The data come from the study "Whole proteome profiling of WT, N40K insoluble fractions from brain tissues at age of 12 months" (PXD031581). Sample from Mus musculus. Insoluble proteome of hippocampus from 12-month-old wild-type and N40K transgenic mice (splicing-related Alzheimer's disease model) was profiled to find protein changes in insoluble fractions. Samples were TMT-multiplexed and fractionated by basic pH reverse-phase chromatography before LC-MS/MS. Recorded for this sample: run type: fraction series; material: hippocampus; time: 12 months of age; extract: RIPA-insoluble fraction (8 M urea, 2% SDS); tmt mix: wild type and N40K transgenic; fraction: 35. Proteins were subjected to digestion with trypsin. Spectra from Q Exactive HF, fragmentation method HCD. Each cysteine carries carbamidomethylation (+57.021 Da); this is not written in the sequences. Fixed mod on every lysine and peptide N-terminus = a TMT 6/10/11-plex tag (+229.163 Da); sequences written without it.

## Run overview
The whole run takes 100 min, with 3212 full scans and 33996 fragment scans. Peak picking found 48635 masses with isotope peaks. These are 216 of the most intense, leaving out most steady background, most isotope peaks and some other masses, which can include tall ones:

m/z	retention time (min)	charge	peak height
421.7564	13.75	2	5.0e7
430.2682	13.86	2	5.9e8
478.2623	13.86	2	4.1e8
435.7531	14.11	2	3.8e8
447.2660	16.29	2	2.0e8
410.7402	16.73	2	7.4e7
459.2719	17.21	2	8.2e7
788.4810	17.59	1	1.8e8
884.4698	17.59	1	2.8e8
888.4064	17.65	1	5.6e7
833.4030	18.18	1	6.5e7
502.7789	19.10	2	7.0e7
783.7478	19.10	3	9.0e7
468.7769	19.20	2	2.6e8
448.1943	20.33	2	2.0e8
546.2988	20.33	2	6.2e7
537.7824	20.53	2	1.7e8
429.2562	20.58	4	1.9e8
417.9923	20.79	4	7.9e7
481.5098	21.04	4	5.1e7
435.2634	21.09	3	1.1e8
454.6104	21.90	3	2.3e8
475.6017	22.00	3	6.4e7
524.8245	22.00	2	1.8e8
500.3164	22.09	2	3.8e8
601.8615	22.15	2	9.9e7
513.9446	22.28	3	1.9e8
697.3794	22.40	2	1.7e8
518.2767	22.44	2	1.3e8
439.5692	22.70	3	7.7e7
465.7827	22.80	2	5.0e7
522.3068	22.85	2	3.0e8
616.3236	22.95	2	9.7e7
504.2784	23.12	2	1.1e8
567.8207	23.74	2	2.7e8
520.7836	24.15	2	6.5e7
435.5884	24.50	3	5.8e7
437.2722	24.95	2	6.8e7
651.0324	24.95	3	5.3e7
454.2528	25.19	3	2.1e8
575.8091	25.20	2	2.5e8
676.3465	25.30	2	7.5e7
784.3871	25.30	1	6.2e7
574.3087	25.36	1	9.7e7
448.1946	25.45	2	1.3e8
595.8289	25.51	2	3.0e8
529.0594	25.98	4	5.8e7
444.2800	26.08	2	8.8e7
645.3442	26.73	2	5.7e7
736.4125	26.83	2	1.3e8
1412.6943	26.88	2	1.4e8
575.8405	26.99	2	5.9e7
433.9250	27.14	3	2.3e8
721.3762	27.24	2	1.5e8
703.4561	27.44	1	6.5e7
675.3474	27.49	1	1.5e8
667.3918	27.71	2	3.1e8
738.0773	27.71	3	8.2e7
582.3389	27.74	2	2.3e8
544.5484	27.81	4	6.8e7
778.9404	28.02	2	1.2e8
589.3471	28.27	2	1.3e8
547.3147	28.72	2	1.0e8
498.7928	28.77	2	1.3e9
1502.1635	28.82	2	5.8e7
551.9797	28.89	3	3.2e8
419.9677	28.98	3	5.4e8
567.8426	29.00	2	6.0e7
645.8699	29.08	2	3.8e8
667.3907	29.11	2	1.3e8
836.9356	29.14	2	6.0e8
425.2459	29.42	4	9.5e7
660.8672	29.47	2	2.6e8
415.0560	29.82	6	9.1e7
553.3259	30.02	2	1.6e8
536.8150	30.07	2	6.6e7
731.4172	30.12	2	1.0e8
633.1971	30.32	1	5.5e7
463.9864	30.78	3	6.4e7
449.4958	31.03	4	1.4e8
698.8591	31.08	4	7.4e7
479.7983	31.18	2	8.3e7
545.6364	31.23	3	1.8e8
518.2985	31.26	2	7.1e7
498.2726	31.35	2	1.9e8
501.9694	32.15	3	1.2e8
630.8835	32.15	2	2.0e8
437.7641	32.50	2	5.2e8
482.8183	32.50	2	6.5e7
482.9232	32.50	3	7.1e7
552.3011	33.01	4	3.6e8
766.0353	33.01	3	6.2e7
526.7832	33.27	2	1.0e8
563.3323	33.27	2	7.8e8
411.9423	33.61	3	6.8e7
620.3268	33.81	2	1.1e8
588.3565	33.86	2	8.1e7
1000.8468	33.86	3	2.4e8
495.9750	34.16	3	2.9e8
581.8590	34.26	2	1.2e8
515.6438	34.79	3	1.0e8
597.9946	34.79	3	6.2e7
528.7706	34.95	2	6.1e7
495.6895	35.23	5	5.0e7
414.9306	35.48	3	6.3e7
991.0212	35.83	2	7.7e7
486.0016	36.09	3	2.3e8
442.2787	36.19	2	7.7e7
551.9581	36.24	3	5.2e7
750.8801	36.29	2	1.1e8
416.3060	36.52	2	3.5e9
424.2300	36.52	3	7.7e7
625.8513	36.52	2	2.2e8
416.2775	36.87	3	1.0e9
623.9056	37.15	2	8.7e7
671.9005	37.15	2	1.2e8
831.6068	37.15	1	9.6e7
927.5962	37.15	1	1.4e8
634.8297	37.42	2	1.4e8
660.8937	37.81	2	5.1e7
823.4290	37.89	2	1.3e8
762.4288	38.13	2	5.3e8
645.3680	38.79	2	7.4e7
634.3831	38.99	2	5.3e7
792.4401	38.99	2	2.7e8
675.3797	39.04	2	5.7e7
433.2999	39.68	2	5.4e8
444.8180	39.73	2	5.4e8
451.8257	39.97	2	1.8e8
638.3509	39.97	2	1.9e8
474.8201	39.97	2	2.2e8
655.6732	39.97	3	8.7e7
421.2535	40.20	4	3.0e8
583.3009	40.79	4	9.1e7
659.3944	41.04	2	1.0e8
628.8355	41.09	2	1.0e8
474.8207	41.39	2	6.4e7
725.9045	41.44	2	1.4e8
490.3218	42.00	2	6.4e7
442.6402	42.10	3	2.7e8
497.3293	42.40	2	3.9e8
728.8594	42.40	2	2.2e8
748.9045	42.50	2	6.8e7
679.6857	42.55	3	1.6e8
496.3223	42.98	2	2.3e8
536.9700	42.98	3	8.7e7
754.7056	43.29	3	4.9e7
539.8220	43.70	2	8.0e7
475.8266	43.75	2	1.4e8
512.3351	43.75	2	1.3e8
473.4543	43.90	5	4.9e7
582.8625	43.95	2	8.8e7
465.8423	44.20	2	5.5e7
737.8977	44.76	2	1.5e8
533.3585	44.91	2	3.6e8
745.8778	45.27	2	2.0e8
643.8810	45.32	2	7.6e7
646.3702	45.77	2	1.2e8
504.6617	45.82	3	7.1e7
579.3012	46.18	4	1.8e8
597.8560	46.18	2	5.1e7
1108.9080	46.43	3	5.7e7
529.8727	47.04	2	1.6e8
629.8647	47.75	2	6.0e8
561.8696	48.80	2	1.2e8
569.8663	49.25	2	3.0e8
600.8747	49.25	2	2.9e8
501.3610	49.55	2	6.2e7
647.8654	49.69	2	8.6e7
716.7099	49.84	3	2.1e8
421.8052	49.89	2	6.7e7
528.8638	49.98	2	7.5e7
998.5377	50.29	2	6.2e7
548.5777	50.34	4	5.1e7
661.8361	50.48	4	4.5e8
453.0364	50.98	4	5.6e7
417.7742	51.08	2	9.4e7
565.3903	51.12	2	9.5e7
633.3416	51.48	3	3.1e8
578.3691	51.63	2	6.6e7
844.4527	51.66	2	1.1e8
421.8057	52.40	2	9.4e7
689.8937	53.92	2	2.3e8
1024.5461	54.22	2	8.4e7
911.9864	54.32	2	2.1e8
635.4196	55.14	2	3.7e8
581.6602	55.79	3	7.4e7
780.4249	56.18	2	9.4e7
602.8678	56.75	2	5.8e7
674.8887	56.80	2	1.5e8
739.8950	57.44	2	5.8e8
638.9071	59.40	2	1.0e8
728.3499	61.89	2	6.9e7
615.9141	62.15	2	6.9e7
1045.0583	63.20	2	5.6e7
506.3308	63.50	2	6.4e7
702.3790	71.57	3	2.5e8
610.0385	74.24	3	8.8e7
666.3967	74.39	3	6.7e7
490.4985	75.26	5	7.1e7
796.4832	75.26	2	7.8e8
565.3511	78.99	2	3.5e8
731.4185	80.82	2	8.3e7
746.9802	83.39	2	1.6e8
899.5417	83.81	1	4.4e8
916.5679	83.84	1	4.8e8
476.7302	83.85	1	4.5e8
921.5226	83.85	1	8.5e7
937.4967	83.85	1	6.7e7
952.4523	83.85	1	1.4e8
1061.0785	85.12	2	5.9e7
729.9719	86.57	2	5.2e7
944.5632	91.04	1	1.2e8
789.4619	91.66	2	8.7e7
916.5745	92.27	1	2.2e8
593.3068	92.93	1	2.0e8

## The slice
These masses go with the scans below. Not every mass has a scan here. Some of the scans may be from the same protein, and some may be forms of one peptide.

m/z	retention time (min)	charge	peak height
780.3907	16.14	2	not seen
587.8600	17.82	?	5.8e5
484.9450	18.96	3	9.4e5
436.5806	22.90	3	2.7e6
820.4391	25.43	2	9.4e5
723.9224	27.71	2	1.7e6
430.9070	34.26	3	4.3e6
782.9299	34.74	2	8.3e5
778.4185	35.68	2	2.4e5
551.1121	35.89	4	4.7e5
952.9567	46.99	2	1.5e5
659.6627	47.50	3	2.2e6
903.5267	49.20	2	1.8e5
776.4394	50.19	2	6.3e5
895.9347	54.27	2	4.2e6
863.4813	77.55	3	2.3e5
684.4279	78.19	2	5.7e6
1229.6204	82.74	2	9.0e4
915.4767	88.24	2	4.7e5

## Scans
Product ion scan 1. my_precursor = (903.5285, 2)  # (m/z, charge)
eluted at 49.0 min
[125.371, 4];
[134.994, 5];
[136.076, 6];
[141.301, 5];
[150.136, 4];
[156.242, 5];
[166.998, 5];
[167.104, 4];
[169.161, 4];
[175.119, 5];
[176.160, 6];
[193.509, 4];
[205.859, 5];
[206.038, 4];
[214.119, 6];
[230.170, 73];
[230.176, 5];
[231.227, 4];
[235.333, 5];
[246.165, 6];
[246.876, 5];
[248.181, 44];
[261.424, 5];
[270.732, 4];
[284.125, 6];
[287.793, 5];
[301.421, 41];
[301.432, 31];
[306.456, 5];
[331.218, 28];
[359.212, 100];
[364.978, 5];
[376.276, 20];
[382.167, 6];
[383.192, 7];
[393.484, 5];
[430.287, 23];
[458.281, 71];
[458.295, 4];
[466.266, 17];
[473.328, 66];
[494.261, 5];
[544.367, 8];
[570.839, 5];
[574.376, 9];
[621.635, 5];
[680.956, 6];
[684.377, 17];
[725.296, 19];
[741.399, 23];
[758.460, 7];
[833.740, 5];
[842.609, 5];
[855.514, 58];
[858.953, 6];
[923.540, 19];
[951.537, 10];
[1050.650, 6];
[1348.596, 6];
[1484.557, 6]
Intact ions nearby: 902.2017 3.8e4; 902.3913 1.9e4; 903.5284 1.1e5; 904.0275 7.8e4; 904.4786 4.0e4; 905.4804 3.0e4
Top hit: EVPEGPIPPSTPK
Probability correct: 99%
Fragment ions: 230.170 intact tag, 284.125 int(PEG), 331.218 a1, 359.212 b1, 376.276 y1, 383.192 int(VPEG), 430.287 a2, 458.281 b2, 473.328 y2, 494.261 int(PEGPI), 574.376 y3, 684.377 b4, 741.399 b5, 758.460 y5, 855.514 y6, 923.540 a7, 951.537 b7

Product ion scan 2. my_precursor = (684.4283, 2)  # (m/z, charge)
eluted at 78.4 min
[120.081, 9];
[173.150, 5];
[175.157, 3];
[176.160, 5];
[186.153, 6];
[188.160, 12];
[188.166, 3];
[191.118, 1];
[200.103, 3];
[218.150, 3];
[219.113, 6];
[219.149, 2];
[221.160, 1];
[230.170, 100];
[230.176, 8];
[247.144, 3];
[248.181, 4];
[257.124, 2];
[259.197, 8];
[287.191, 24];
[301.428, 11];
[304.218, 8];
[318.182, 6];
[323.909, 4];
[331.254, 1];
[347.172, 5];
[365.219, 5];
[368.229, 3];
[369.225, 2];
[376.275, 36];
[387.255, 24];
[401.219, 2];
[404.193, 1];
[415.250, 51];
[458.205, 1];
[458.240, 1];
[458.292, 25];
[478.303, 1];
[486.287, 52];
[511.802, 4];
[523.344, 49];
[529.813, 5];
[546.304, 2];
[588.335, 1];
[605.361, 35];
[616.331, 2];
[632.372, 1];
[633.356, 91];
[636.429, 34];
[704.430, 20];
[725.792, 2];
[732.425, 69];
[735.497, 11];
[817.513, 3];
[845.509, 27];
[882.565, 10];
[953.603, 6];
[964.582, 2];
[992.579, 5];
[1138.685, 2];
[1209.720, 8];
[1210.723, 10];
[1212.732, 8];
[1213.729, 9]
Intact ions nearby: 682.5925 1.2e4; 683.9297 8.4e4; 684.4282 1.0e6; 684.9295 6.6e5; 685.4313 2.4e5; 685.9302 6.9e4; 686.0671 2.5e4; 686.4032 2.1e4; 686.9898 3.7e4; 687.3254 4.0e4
Top hit: GQAFVIFK
Probability correct: 99%
Fragment ions: 120.081 imm. F, 191.118 int(AF-CO), 200.103 int(QA), 219.113 int(AF), 219.149 int(FV-CO), 230.170 intact tag, 247.144 int(FV), 259.197 a1, 287.191 b1, 318.182 int(AFV), 347.172 int(QAF), 376.275 y1, 387.255 a2, 415.250 b2, 458.292 a3, 486.287 b3, 523.344 y2, 605.361 a4, 616.331 b4-NH3, 633.356 b4, 636.429 y3, 704.430 a5, 732.425 b5, 735.497 y4, 817.513 a6, 845.509 b6, 882.565 y5, 953.603 y6, 964.582 a7, 992.579 b7

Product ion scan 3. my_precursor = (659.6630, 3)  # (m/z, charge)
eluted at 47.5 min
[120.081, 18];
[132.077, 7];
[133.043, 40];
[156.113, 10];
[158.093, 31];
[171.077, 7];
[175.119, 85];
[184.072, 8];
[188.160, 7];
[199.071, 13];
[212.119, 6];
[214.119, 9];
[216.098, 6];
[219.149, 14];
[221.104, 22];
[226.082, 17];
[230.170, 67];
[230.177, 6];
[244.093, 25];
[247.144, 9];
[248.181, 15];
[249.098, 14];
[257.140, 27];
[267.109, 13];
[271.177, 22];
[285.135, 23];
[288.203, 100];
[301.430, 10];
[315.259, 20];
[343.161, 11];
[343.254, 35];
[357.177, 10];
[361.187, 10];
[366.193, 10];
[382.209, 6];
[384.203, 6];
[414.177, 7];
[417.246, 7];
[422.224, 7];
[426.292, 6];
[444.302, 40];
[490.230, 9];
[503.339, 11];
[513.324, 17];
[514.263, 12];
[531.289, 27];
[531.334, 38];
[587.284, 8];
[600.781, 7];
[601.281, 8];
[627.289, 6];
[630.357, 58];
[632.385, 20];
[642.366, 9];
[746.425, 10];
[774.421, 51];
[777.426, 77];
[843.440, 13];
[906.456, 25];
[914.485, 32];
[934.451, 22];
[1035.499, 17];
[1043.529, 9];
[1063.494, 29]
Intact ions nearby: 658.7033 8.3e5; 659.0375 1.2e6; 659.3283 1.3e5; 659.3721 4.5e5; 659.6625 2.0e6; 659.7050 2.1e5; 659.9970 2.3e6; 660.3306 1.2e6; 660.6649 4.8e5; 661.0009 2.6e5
Top hit: LTSENCEHFVNELR
Probability correct: 99%
Fragment ions: 120.081 imm. F, 133.043 imm. C(cam), 158.093 y1-NH3, 175.119 y1, 214.119 int(VN), 216.098 int(EN-CO), 219.149 int(FV-CO), 226.082 int(EN-H2O), 230.170 intact tag, 244.093 int(EN), 247.144 int(FV), 249.098 int(EH-H2O), 257.140 y4-H2O²⁺, 267.109 int(EH), 271.177 y2-NH3, 285.135 int(HF), 288.203 y2, 315.259 a1, 343.161 int(VNE), 343.254 b1, 357.177 int(NEL), 361.187 int(FVN), 384.203 int(HFV), 414.177 int(EHF), 417.246 y3, 426.292 b2-H2O, 444.302 b2, 490.230 int(FVNE), 503.339 a3, 513.324 b3-H2O, 514.263 y4-NH3, 531.289 y4, 531.334 b3, 600.781 b8²⁺, 601.281 b8²⁺ isotope, 630.357 y5, 642.366 b4-H2O, 746.425 a5, 774.421 b5, 777.426 y6, 906.456 a6, 914.485 y7, 934.451 b6, 1035.499 a7, 1043.529 y8, 1063.494 b7

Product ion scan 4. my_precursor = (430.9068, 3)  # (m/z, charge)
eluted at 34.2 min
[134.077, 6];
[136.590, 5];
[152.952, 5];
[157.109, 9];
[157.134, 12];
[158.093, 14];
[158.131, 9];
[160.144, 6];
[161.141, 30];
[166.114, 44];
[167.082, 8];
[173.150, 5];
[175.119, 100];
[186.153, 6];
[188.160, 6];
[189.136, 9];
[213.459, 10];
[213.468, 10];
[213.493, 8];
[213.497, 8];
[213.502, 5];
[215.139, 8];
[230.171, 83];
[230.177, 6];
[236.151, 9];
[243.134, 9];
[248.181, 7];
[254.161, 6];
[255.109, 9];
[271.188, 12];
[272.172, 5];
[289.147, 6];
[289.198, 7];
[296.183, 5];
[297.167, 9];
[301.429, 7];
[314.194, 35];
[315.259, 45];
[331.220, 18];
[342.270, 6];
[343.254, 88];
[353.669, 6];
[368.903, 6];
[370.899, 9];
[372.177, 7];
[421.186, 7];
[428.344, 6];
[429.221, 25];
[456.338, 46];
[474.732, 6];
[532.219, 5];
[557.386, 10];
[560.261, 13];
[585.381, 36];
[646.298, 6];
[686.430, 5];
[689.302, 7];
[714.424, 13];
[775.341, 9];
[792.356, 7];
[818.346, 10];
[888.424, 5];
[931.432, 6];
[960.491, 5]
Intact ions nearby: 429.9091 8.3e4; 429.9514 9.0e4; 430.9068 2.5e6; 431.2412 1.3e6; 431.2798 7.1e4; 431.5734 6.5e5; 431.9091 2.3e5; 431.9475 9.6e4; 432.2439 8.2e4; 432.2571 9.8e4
Top hit: IIEEMDRR
Probability correct: 99%
Fragment ions: 157.109 y1-H2O, 158.093 y1-NH3, 166.114 y2²⁺, 175.119 y1, 215.139 int(IE-CO), 230.171 intact tag, 243.134 int(IE), 289.147 y4²⁺, 314.194 y2-NH3, 315.259 a1, 331.220 y2, 343.254 b1, 353.669 y5²⁺, 372.177 int(IEE), 428.344 a2, 429.221 y3-NH3, 456.338 b2, 474.732 y7²⁺, 532.219 int(EMDR), 557.386 a3, 560.261 y4-NH3, 585.381 b3, 686.430 a4, 689.302 y5-NH3, 714.424 b4, 818.346 y6-NH3, 931.432 y7-NH3, 960.491 b6

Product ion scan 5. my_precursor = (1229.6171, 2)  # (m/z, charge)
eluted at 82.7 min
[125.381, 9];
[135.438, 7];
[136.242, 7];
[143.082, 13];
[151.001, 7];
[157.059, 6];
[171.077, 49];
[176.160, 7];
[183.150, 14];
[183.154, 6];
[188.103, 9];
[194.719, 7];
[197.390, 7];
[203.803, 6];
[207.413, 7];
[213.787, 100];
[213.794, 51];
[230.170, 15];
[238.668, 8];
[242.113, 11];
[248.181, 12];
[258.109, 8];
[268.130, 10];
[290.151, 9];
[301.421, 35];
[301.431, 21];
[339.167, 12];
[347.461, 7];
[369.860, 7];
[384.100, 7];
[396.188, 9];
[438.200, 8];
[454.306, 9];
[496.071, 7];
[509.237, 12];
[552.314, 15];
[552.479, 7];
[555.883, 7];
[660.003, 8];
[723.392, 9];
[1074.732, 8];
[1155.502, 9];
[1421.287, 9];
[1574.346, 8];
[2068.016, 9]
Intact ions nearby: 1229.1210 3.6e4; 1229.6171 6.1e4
Top hit: not identified

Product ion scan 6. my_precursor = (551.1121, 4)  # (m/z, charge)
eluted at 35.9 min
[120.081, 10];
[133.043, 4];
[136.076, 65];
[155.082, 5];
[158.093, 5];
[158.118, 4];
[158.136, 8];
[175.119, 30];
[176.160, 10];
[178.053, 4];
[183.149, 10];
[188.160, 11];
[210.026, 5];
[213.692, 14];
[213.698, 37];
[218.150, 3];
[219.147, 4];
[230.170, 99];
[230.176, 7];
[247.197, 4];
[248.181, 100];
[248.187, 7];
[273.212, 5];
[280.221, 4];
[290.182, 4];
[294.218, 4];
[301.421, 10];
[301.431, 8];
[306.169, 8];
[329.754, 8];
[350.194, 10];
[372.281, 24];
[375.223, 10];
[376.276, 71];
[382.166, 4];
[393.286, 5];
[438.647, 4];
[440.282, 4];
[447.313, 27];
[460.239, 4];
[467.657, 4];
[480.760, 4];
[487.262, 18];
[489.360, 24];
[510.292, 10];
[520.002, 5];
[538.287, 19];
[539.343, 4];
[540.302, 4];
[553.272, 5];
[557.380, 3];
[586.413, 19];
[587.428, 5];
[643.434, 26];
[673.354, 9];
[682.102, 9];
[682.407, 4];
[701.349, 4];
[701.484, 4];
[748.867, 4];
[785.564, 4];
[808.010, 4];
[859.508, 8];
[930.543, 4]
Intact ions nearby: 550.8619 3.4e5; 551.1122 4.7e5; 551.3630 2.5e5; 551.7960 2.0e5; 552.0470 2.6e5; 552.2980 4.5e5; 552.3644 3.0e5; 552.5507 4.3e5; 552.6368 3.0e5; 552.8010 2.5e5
Top hit: no reliable match

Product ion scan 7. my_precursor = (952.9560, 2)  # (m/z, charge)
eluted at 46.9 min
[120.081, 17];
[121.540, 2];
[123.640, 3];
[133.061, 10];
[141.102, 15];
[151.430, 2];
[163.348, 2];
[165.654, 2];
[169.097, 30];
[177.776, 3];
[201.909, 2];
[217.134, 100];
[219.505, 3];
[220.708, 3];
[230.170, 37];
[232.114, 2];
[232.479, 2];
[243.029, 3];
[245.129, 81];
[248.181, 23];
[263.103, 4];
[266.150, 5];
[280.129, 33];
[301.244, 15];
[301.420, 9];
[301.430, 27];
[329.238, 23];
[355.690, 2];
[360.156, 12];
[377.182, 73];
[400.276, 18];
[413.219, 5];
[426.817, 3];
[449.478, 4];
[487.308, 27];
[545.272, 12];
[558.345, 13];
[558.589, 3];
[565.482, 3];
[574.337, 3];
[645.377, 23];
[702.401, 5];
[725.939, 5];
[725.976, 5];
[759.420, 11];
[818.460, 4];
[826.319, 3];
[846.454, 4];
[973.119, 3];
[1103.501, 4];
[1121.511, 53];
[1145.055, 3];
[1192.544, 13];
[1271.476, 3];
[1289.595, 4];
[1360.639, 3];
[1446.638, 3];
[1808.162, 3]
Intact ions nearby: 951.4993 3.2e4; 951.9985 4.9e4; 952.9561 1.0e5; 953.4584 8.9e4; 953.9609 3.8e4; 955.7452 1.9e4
Top hit: VASASGGSCDAPAPAPFN
Probability correct: 99%
Fragment ions: 120.081 imm. F, 133.061 y1, 141.102 int(AP-CO), 169.097 int(AP), 217.134 int(PF-CO), 230.170 intact tag, 245.129 int(PF), 263.103 y2-NH3, 266.150 int(PAP), 280.129 y2, 301.244 a1, 329.238 b1, 360.156 y3-NH3, 377.182 y3, 400.276 b2, 413.219 int(PAPF), 487.308 b3, 545.272 y5, 558.345 b4, 645.377 b5, 702.401 b6, 759.420 b7, 818.460 a8, 846.454 b8, 1103.501 b10-H2O, 1121.511 b10, 1192.544 b11, 1289.595 b12, 1360.639 b13

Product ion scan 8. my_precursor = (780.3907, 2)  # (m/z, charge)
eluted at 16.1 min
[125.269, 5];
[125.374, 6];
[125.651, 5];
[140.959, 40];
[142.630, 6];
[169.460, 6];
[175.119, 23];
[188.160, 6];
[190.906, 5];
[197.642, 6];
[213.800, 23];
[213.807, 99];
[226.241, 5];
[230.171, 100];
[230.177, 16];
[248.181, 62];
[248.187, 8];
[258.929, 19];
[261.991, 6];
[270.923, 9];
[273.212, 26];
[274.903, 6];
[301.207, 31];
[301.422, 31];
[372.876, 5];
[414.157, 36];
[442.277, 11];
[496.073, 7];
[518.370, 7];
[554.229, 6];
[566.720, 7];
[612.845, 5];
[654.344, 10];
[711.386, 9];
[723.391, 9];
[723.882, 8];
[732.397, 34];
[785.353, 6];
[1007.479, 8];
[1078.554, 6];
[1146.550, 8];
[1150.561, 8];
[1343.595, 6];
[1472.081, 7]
Top hit: unidentified

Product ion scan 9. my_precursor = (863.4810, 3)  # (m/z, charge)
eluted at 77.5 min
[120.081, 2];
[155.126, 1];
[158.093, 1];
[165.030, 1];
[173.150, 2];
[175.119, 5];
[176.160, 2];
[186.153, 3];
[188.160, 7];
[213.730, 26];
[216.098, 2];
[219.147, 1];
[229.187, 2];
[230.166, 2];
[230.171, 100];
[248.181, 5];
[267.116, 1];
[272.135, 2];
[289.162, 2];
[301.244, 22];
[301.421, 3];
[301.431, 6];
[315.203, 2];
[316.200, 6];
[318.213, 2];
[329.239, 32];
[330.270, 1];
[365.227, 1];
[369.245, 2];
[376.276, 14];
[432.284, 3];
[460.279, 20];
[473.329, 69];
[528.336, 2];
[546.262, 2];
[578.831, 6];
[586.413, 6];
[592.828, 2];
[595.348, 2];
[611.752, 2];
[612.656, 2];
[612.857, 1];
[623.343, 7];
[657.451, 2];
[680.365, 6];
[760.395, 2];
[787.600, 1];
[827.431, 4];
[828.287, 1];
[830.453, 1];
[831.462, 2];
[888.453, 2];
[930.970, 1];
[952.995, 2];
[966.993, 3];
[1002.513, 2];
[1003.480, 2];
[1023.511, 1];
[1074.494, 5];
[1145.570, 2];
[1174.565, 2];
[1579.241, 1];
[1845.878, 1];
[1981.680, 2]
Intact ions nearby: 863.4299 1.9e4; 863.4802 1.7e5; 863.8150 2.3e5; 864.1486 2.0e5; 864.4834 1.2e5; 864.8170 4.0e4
Top hit: VMYGFCSVKDSQAALPK
Probability correct: 99%
Fragment ions: 120.081 imm. F, 216.098 int(SQ), 230.171 intact tag, 301.244 a1, 329.239 b1, 376.276 y1, 432.284 a2, 460.279 b2, 473.329 y2, 586.413 y3, 595.348 a3, 623.343 b3, 657.451 y4, 680.365 b4, 827.431 b5, 930.970 b12²⁺, 1074.494 b7

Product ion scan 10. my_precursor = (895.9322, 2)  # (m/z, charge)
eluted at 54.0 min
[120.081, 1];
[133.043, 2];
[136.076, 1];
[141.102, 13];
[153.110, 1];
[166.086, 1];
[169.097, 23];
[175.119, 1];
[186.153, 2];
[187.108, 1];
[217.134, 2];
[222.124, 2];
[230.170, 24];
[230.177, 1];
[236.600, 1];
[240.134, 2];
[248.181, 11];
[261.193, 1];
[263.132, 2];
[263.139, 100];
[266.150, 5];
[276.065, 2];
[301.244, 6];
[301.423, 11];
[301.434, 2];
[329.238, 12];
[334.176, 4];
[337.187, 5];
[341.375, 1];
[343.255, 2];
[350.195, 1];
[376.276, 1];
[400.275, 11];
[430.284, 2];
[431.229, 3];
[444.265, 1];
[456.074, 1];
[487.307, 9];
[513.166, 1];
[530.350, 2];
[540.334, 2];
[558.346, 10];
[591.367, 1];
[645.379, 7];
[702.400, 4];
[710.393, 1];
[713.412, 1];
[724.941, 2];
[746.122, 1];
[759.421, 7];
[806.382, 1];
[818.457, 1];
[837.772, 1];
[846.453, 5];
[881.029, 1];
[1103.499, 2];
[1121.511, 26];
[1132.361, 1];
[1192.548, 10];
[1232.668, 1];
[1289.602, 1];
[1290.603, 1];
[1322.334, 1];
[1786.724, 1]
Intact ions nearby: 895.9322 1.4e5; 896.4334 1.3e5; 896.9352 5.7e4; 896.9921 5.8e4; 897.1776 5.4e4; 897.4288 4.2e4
Against scan 7, the neutral mass is about 114.05 Da lighter. The peaks in common include scan 7's b4, b5, b6, b7, b8, b10, b11 and b12. Shifted by that mass: that scan's y2 to 166.086 (y1 here), y3 to 263.139 (y2 here), y5 to 431.229 (y4 here).
Top hit: VASASGGSCDAPAPAPF
Probability correct: 99%
Fragment ions: 120.081 imm. F, 133.043 imm. C(cam), 141.102 int(AP-CO), 166.086 y1, 169.097 int(AP), 230.170 intact tag, 240.134 int(APA), 263.139 y2, 266.150 int(PAP), 276.065 int(CD), 301.244 a1, 329.238 b1, 334.176 y3, 337.187 int(APAP), 400.275 b2, 431.229 y4, 487.307 b3, 530.350 a4, 540.334 b4-H2O, 558.346 b4, 645.379 b5, 702.400 b6, 759.421 b7, 818.457 a8, 846.453 b8, 1103.499 b10-H2O, 1121.511 b10, 1192.548 b11, 1289.602 b12, 1290.603 b12 isotope

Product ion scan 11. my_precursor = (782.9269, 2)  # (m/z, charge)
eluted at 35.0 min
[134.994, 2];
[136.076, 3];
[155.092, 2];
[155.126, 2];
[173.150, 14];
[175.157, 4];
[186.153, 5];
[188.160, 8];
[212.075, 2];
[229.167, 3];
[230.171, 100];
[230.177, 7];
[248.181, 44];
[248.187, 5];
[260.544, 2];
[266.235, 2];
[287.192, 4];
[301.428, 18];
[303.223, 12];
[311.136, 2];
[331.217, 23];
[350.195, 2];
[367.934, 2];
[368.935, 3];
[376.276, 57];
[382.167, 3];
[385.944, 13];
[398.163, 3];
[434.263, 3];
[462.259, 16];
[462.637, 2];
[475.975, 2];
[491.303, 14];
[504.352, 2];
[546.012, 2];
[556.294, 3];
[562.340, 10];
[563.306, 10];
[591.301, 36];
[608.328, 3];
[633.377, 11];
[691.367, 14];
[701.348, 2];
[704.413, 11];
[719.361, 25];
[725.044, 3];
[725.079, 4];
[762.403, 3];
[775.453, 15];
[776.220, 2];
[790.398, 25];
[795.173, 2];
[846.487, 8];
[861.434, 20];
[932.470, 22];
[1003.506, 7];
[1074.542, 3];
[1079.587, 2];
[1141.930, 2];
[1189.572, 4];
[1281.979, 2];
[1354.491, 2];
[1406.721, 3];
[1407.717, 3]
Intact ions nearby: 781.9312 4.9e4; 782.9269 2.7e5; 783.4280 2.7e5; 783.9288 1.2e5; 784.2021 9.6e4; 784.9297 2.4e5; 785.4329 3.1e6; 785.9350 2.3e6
Top hit: TMEQAAAAAN[Deamidated]K
Probability correct: 99%
Fragment ions: 230.171 intact tag, 303.223 a1, 331.217 b1, 376.276 y1, 434.263 a2, 462.259 b2, 491.303 y2, 562.340 y3, 563.306 a3, 591.301 b3, 633.377 y4, 691.367 a4, 701.348 b4-H2O, 704.413 y5, 719.361 b4, 762.403 a5, 775.453 y6, 790.398 b5, 846.487 y7, 861.434 b6, 932.470 b7, 1003.506 b8, 1074.542 b9, 1189.572 b10

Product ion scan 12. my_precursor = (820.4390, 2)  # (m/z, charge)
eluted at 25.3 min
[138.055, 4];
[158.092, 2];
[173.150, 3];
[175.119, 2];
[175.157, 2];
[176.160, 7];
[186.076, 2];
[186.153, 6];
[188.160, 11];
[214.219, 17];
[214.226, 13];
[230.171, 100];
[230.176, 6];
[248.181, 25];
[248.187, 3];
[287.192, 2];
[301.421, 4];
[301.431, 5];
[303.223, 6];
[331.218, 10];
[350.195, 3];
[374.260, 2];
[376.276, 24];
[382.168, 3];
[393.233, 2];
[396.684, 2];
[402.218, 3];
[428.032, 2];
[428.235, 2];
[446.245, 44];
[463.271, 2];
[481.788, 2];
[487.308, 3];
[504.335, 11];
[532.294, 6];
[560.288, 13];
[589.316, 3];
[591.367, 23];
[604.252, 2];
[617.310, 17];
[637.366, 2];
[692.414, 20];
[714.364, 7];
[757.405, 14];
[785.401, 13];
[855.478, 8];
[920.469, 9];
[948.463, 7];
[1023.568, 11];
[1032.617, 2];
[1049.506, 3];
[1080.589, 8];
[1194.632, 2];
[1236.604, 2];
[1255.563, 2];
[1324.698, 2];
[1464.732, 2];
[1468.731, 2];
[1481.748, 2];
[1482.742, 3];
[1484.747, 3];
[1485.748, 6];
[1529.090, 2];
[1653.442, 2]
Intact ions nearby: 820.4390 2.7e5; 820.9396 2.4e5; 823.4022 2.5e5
Top hit: TDNGPAYTSQK
Probability correct: 99%
Fragment ions: 230.171 intact tag, 303.223 a1, 331.218 b1, 376.276 y1, 446.245 b2, 487.308 y2-NH3, 504.335 y2, 532.294 a3, 560.288 b3, 589.316 a4, 591.367 y3, 617.310 b4, 692.414 y4, 714.364 b5, 757.405 a6, 785.401 b6, 855.478 y5, 920.469 a7, 948.463 b7, 1023.568 y7, 1049.506 b8, 1080.589 y8, 1194.632 y9

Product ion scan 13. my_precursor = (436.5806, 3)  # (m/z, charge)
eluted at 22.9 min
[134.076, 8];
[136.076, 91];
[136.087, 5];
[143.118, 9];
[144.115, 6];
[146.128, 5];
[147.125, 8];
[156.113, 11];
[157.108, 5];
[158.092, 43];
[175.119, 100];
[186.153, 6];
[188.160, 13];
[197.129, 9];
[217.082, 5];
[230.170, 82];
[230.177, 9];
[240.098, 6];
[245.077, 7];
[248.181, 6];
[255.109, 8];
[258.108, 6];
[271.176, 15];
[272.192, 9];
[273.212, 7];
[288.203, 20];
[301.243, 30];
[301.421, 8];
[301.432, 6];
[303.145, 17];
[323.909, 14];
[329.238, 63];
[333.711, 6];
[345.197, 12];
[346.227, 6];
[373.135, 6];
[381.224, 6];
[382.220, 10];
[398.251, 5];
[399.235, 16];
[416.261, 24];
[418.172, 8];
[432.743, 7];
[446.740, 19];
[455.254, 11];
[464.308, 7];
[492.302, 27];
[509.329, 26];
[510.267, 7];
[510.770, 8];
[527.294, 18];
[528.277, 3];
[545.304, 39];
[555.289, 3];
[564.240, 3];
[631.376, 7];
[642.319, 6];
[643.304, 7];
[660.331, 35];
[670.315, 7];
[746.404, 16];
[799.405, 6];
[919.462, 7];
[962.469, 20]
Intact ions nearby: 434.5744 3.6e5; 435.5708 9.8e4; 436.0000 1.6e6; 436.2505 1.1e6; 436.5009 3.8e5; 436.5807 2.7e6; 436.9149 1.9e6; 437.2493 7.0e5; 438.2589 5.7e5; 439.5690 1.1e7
Top hit: VYRDEQLR
Probability correct: 99%
Fragment ions: 136.076 imm. Y, 157.108 y1-H2O, 158.092 y1-NH3, 175.119 y1, 217.082 int(DE-CO), 230.170 intact tag, 240.098 int(EQ-H2O), 245.077 int(DE), 258.108 int(EQ), 271.176 y2-NH3, 288.203 y2, 301.243 a1, 329.238 b1, 373.135 int(DEQ), 382.220 b4²⁺, 398.251 y3-H2O, 399.235 y3-NH3, 416.261 y3, 446.740 b5²⁺, 464.308 a2, 492.302 b2, 510.770 b6²⁺, 527.294 y4-H2O, 528.277 y4-NH3, 545.304 y4, 564.240 int(YRDE), 631.376 b3-NH3, 642.319 y5-H2O, 643.304 y5-NH3, 660.331 y5, 746.404 b4-NH3, 799.405 y6-NH3, 962.469 y7-NH3

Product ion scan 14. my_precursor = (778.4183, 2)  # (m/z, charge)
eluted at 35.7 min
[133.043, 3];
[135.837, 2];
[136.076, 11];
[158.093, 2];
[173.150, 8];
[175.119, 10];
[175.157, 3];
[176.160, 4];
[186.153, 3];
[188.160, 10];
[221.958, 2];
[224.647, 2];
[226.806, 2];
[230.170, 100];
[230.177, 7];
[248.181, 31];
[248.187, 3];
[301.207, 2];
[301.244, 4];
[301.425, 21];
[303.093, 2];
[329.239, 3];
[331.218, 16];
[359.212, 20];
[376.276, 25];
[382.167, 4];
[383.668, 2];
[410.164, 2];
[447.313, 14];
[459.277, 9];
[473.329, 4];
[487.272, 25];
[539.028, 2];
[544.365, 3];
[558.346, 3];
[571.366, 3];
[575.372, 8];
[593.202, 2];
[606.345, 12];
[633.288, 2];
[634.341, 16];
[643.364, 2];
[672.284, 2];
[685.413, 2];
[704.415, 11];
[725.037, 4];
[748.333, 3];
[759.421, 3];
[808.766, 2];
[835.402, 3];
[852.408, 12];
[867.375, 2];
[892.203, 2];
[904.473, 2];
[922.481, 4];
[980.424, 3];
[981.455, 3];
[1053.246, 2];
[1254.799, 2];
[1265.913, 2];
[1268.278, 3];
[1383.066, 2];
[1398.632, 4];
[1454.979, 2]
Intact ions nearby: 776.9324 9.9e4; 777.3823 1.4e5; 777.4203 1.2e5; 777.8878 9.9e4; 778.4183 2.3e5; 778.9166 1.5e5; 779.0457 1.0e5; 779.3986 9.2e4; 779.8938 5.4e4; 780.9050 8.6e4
Top hit: EQFW[Dioxidation]EQAK
Probability correct: 90%
Fragment ions: 230.170 intact tag, 331.218 a1, 359.212 b1, 376.276 y1, 447.313 y2, 459.277 a2, 487.272 b2, 558.346 y3-NH3, 575.372 y3, 606.345 a3, 634.341 b3, 704.415 y4, 852.408 b4, 904.473 y5-H2O, 922.481 y5, 981.455 b5

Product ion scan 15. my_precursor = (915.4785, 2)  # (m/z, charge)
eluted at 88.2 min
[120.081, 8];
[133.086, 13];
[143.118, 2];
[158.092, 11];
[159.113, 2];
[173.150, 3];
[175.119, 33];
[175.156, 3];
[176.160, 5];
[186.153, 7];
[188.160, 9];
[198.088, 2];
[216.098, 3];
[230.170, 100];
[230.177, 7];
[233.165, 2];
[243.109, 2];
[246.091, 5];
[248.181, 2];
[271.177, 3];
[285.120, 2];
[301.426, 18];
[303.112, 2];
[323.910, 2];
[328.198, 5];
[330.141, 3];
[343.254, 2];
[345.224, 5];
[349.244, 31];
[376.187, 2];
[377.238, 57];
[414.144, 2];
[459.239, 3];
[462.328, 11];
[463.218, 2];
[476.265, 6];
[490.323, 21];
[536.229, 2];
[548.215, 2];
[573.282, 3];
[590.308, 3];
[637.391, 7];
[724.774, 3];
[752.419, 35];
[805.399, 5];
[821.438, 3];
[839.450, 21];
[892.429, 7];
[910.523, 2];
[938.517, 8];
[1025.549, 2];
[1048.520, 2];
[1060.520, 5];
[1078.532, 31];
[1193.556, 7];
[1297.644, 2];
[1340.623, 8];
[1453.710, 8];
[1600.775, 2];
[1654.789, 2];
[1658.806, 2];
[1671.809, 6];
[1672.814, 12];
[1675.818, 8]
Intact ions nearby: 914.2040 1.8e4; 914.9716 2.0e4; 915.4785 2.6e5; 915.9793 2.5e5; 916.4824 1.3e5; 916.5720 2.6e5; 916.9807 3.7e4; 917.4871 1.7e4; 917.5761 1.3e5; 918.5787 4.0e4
Top hit: FLFDSVSSQNMGLR
Probability correct: 99%
Fragment ions: 120.081 imm. F, 158.092 y1-NH3, 175.119 y1, 198.088 int(SQ-H2O), 216.098 int(SQ), 230.170 intact tag, 243.109 int(QN), 246.091 int(NM), 271.177 y2-NH3, 303.112 int(NMG), 328.198 y3-NH3, 330.141 int(SQN), 345.224 y3, 349.244 a1, 376.187 int(LFD), 377.238 b1, 459.239 y4-NH3, 462.328 a2, 463.218 int(LFDS), 476.265 y4, 490.323 b2, 573.282 y5-NH3, 590.308 y5, 637.391 b3, 752.419 b4, 805.399 y7, 821.438 b5-H2O, 839.450 b5, 892.429 y8, 910.523 a6, 938.517 b6, 1025.549 b7, 1060.520 y10-H2O, 1078.532 y10, 1193.556 y11, 1340.623 y12, 1453.710 y13

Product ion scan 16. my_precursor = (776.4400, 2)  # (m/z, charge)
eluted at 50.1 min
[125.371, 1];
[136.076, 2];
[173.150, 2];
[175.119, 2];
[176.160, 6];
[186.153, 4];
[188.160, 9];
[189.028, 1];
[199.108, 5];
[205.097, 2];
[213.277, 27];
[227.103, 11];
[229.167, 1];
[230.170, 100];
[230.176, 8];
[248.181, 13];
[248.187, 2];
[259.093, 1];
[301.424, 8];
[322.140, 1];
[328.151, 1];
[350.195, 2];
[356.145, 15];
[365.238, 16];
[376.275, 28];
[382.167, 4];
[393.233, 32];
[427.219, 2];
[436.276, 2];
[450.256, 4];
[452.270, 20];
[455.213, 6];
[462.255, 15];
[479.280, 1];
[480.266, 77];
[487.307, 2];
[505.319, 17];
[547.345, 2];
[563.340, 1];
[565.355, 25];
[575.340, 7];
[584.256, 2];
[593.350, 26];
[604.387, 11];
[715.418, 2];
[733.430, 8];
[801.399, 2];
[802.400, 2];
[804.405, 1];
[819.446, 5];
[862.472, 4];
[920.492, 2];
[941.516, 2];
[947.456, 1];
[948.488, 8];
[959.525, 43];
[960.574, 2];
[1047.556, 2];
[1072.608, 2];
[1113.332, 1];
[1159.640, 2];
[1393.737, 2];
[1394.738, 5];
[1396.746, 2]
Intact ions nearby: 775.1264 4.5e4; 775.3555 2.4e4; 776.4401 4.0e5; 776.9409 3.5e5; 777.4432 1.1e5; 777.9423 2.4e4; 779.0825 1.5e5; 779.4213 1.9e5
Top hit: YSIPEEVEK
Probability correct: 99%
Fragment ions: 136.076 imm. Y, 199.108 int(PE-CO), 227.103 int(PE), 230.170 intact tag, 259.093 int(EE), 356.145 int(PEE), 365.238 a1, 376.275 y1, 393.233 b1, 427.219 int(SIPE), 452.270 a2, 455.213 int(PEEV), 462.255 b2-H2O, 480.266 b2, 487.307 y2-H2O, 505.319 y2, 565.355 a3, 575.340 b3-H2O, 584.256 int(PEEVE), 593.350 b3, 604.387 y3, 715.418 y4-H2O, 733.430 y4, 819.446 b5, 862.472 y5, 920.492 a6, 941.516 y6-H2O, 948.488 b6, 959.525 y6, 1047.556 b7, 1072.608 y7, 1159.640 y8

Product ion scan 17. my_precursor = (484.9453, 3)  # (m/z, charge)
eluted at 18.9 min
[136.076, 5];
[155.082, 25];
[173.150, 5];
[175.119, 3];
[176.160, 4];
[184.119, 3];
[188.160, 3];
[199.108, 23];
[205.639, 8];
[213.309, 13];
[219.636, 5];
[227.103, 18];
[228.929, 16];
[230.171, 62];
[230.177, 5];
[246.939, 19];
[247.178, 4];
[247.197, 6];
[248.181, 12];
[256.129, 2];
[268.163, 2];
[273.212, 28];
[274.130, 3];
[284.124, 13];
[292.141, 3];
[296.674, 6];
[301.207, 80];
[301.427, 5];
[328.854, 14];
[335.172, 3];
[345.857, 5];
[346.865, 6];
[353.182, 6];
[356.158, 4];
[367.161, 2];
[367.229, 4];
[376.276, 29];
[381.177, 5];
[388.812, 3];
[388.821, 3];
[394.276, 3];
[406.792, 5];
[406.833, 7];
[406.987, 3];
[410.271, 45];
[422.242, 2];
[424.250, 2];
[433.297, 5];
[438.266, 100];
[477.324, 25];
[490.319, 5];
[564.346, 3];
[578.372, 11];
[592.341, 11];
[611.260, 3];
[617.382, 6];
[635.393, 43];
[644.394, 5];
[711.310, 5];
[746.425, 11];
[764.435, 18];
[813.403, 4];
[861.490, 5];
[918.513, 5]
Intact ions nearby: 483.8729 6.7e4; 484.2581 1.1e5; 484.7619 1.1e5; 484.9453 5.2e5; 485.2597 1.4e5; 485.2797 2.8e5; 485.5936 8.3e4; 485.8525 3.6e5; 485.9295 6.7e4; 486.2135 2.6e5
Top hit: AHPGPEGTTK
Probability correct: 99%
Fragment ions: 155.082 int(PG), 199.108 int(PE-CO), 219.636 b2²⁺, 227.103 int(PE), 230.171 intact tag, 268.163 b3²⁺, 273.212 a1, 284.124 int(GPE), 292.141 int(HPG), 296.674 b4²⁺, 301.207 b1, 376.276 y1, 381.177 int(PGPE), 410.271 a2, 422.242 y6-H2O²⁺, 438.266 b2, 477.324 y2, 564.346 a4, 578.372 y3, 592.341 b4, 617.382 y4-H2O, 635.393 y4, 746.425 y5-H2O, 764.435 y5, 861.490 y6, 918.513 y7

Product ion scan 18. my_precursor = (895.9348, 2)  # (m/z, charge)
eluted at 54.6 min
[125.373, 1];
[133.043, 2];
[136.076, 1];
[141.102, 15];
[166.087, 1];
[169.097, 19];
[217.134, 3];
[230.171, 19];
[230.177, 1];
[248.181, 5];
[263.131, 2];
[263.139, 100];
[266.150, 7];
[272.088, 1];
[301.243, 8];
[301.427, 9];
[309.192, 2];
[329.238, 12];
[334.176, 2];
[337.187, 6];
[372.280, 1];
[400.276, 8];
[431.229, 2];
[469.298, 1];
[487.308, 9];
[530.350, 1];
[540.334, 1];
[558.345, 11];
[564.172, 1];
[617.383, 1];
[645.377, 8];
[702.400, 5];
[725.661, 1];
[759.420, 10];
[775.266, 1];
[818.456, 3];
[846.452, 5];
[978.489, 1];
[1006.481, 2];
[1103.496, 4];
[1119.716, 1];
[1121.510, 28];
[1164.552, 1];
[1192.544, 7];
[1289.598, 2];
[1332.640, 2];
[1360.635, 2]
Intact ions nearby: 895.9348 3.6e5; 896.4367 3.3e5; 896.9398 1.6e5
The same precursor as scan 10. The peaks in common include that scan's b8, b10, b11, b12, y1, y2, y3 and y4.
Top hit: VASASGGSCDAPAPAPF
Probability correct: 99%
Fragment ions: 133.043 imm. C(cam), 141.102 int(AP-CO), 166.087 y1, 169.097 int(AP), 230.171 intact tag, 263.139 y2, 266.150 int(PAP), 301.243 a1, 329.238 b1, 334.176 y3, 337.187 int(APAP), 372.280 a2, 400.276 b2, 431.229 y4, 469.298 b3-H2O, 487.308 b3, 530.350 a4, 540.334 b4-H2O, 558.345 b4, 617.383 a5, 645.377 b5, 702.400 b6, 759.420 b7, 818.456 a8, 846.452 b8, 978.489 a9, 1006.481 b9, 1103.496 b10-H2O, 1121.510 b10, 1164.552 a11, 1192.544 b11, 1289.598 b12, 1332.640 a13, 1360.635 b13

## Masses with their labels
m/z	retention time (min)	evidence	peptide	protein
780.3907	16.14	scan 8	unlabelled	-
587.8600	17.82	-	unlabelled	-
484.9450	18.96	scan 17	AHPGPEGTTK	Pcnx1
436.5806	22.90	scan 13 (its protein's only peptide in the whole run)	VYRDEQLR	Dnajb14 (rests on one peptide)
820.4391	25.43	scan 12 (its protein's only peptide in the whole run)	TDNGPAYTSQK	Iap (rests on one peptide)
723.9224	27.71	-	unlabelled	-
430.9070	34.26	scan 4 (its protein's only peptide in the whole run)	IIEEMDRR	Gria3 (rests on one peptide)
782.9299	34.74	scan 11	TMEQAAAAAN[Deamidated]K	Snrpb2
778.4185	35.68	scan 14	EQFW[Dioxidation]EQAK	Dbn1
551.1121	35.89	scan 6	unlabelled	-
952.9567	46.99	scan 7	VASASGGSCDAPAPAPFN	Dbn1
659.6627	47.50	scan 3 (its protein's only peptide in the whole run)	LTSENCEHFVNELR	Plaat3 (rests on one peptide)
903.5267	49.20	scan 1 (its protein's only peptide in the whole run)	EVPEGPIPPSTPK	Glb1 (rests on one peptide)
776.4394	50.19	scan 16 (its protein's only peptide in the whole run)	YSIPEEVEK	Pcdhga6 (rests on one peptide)
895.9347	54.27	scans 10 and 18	VASASGGSCDAPAPAPF	Dbn1
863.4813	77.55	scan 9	VMYGFCSVKDSQAALPK	Dbn1
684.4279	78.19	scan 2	GQAFVIFK	Snrpb2 (or a close relative)
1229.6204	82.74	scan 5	unlabelled	-
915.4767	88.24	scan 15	FLFDSVSSQNMGLR	Ipo5

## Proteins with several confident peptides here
- Scans 2 and 11: 2 peptides of U2 small nuclear ribonucleoprotein B'' (Snrpb2, Q9CQI7). These scans cover residues 50-57 and 112-122 of its 225 residues. 1 of the peptides could also come from a close relative.
- Scans 7, 9, 10, 14 and 18: 4 peptides of Drebrin (Dbn1, Q9QXS6). These scans cover residues 63-79, 178-185 and 300-317 of its 706 residues.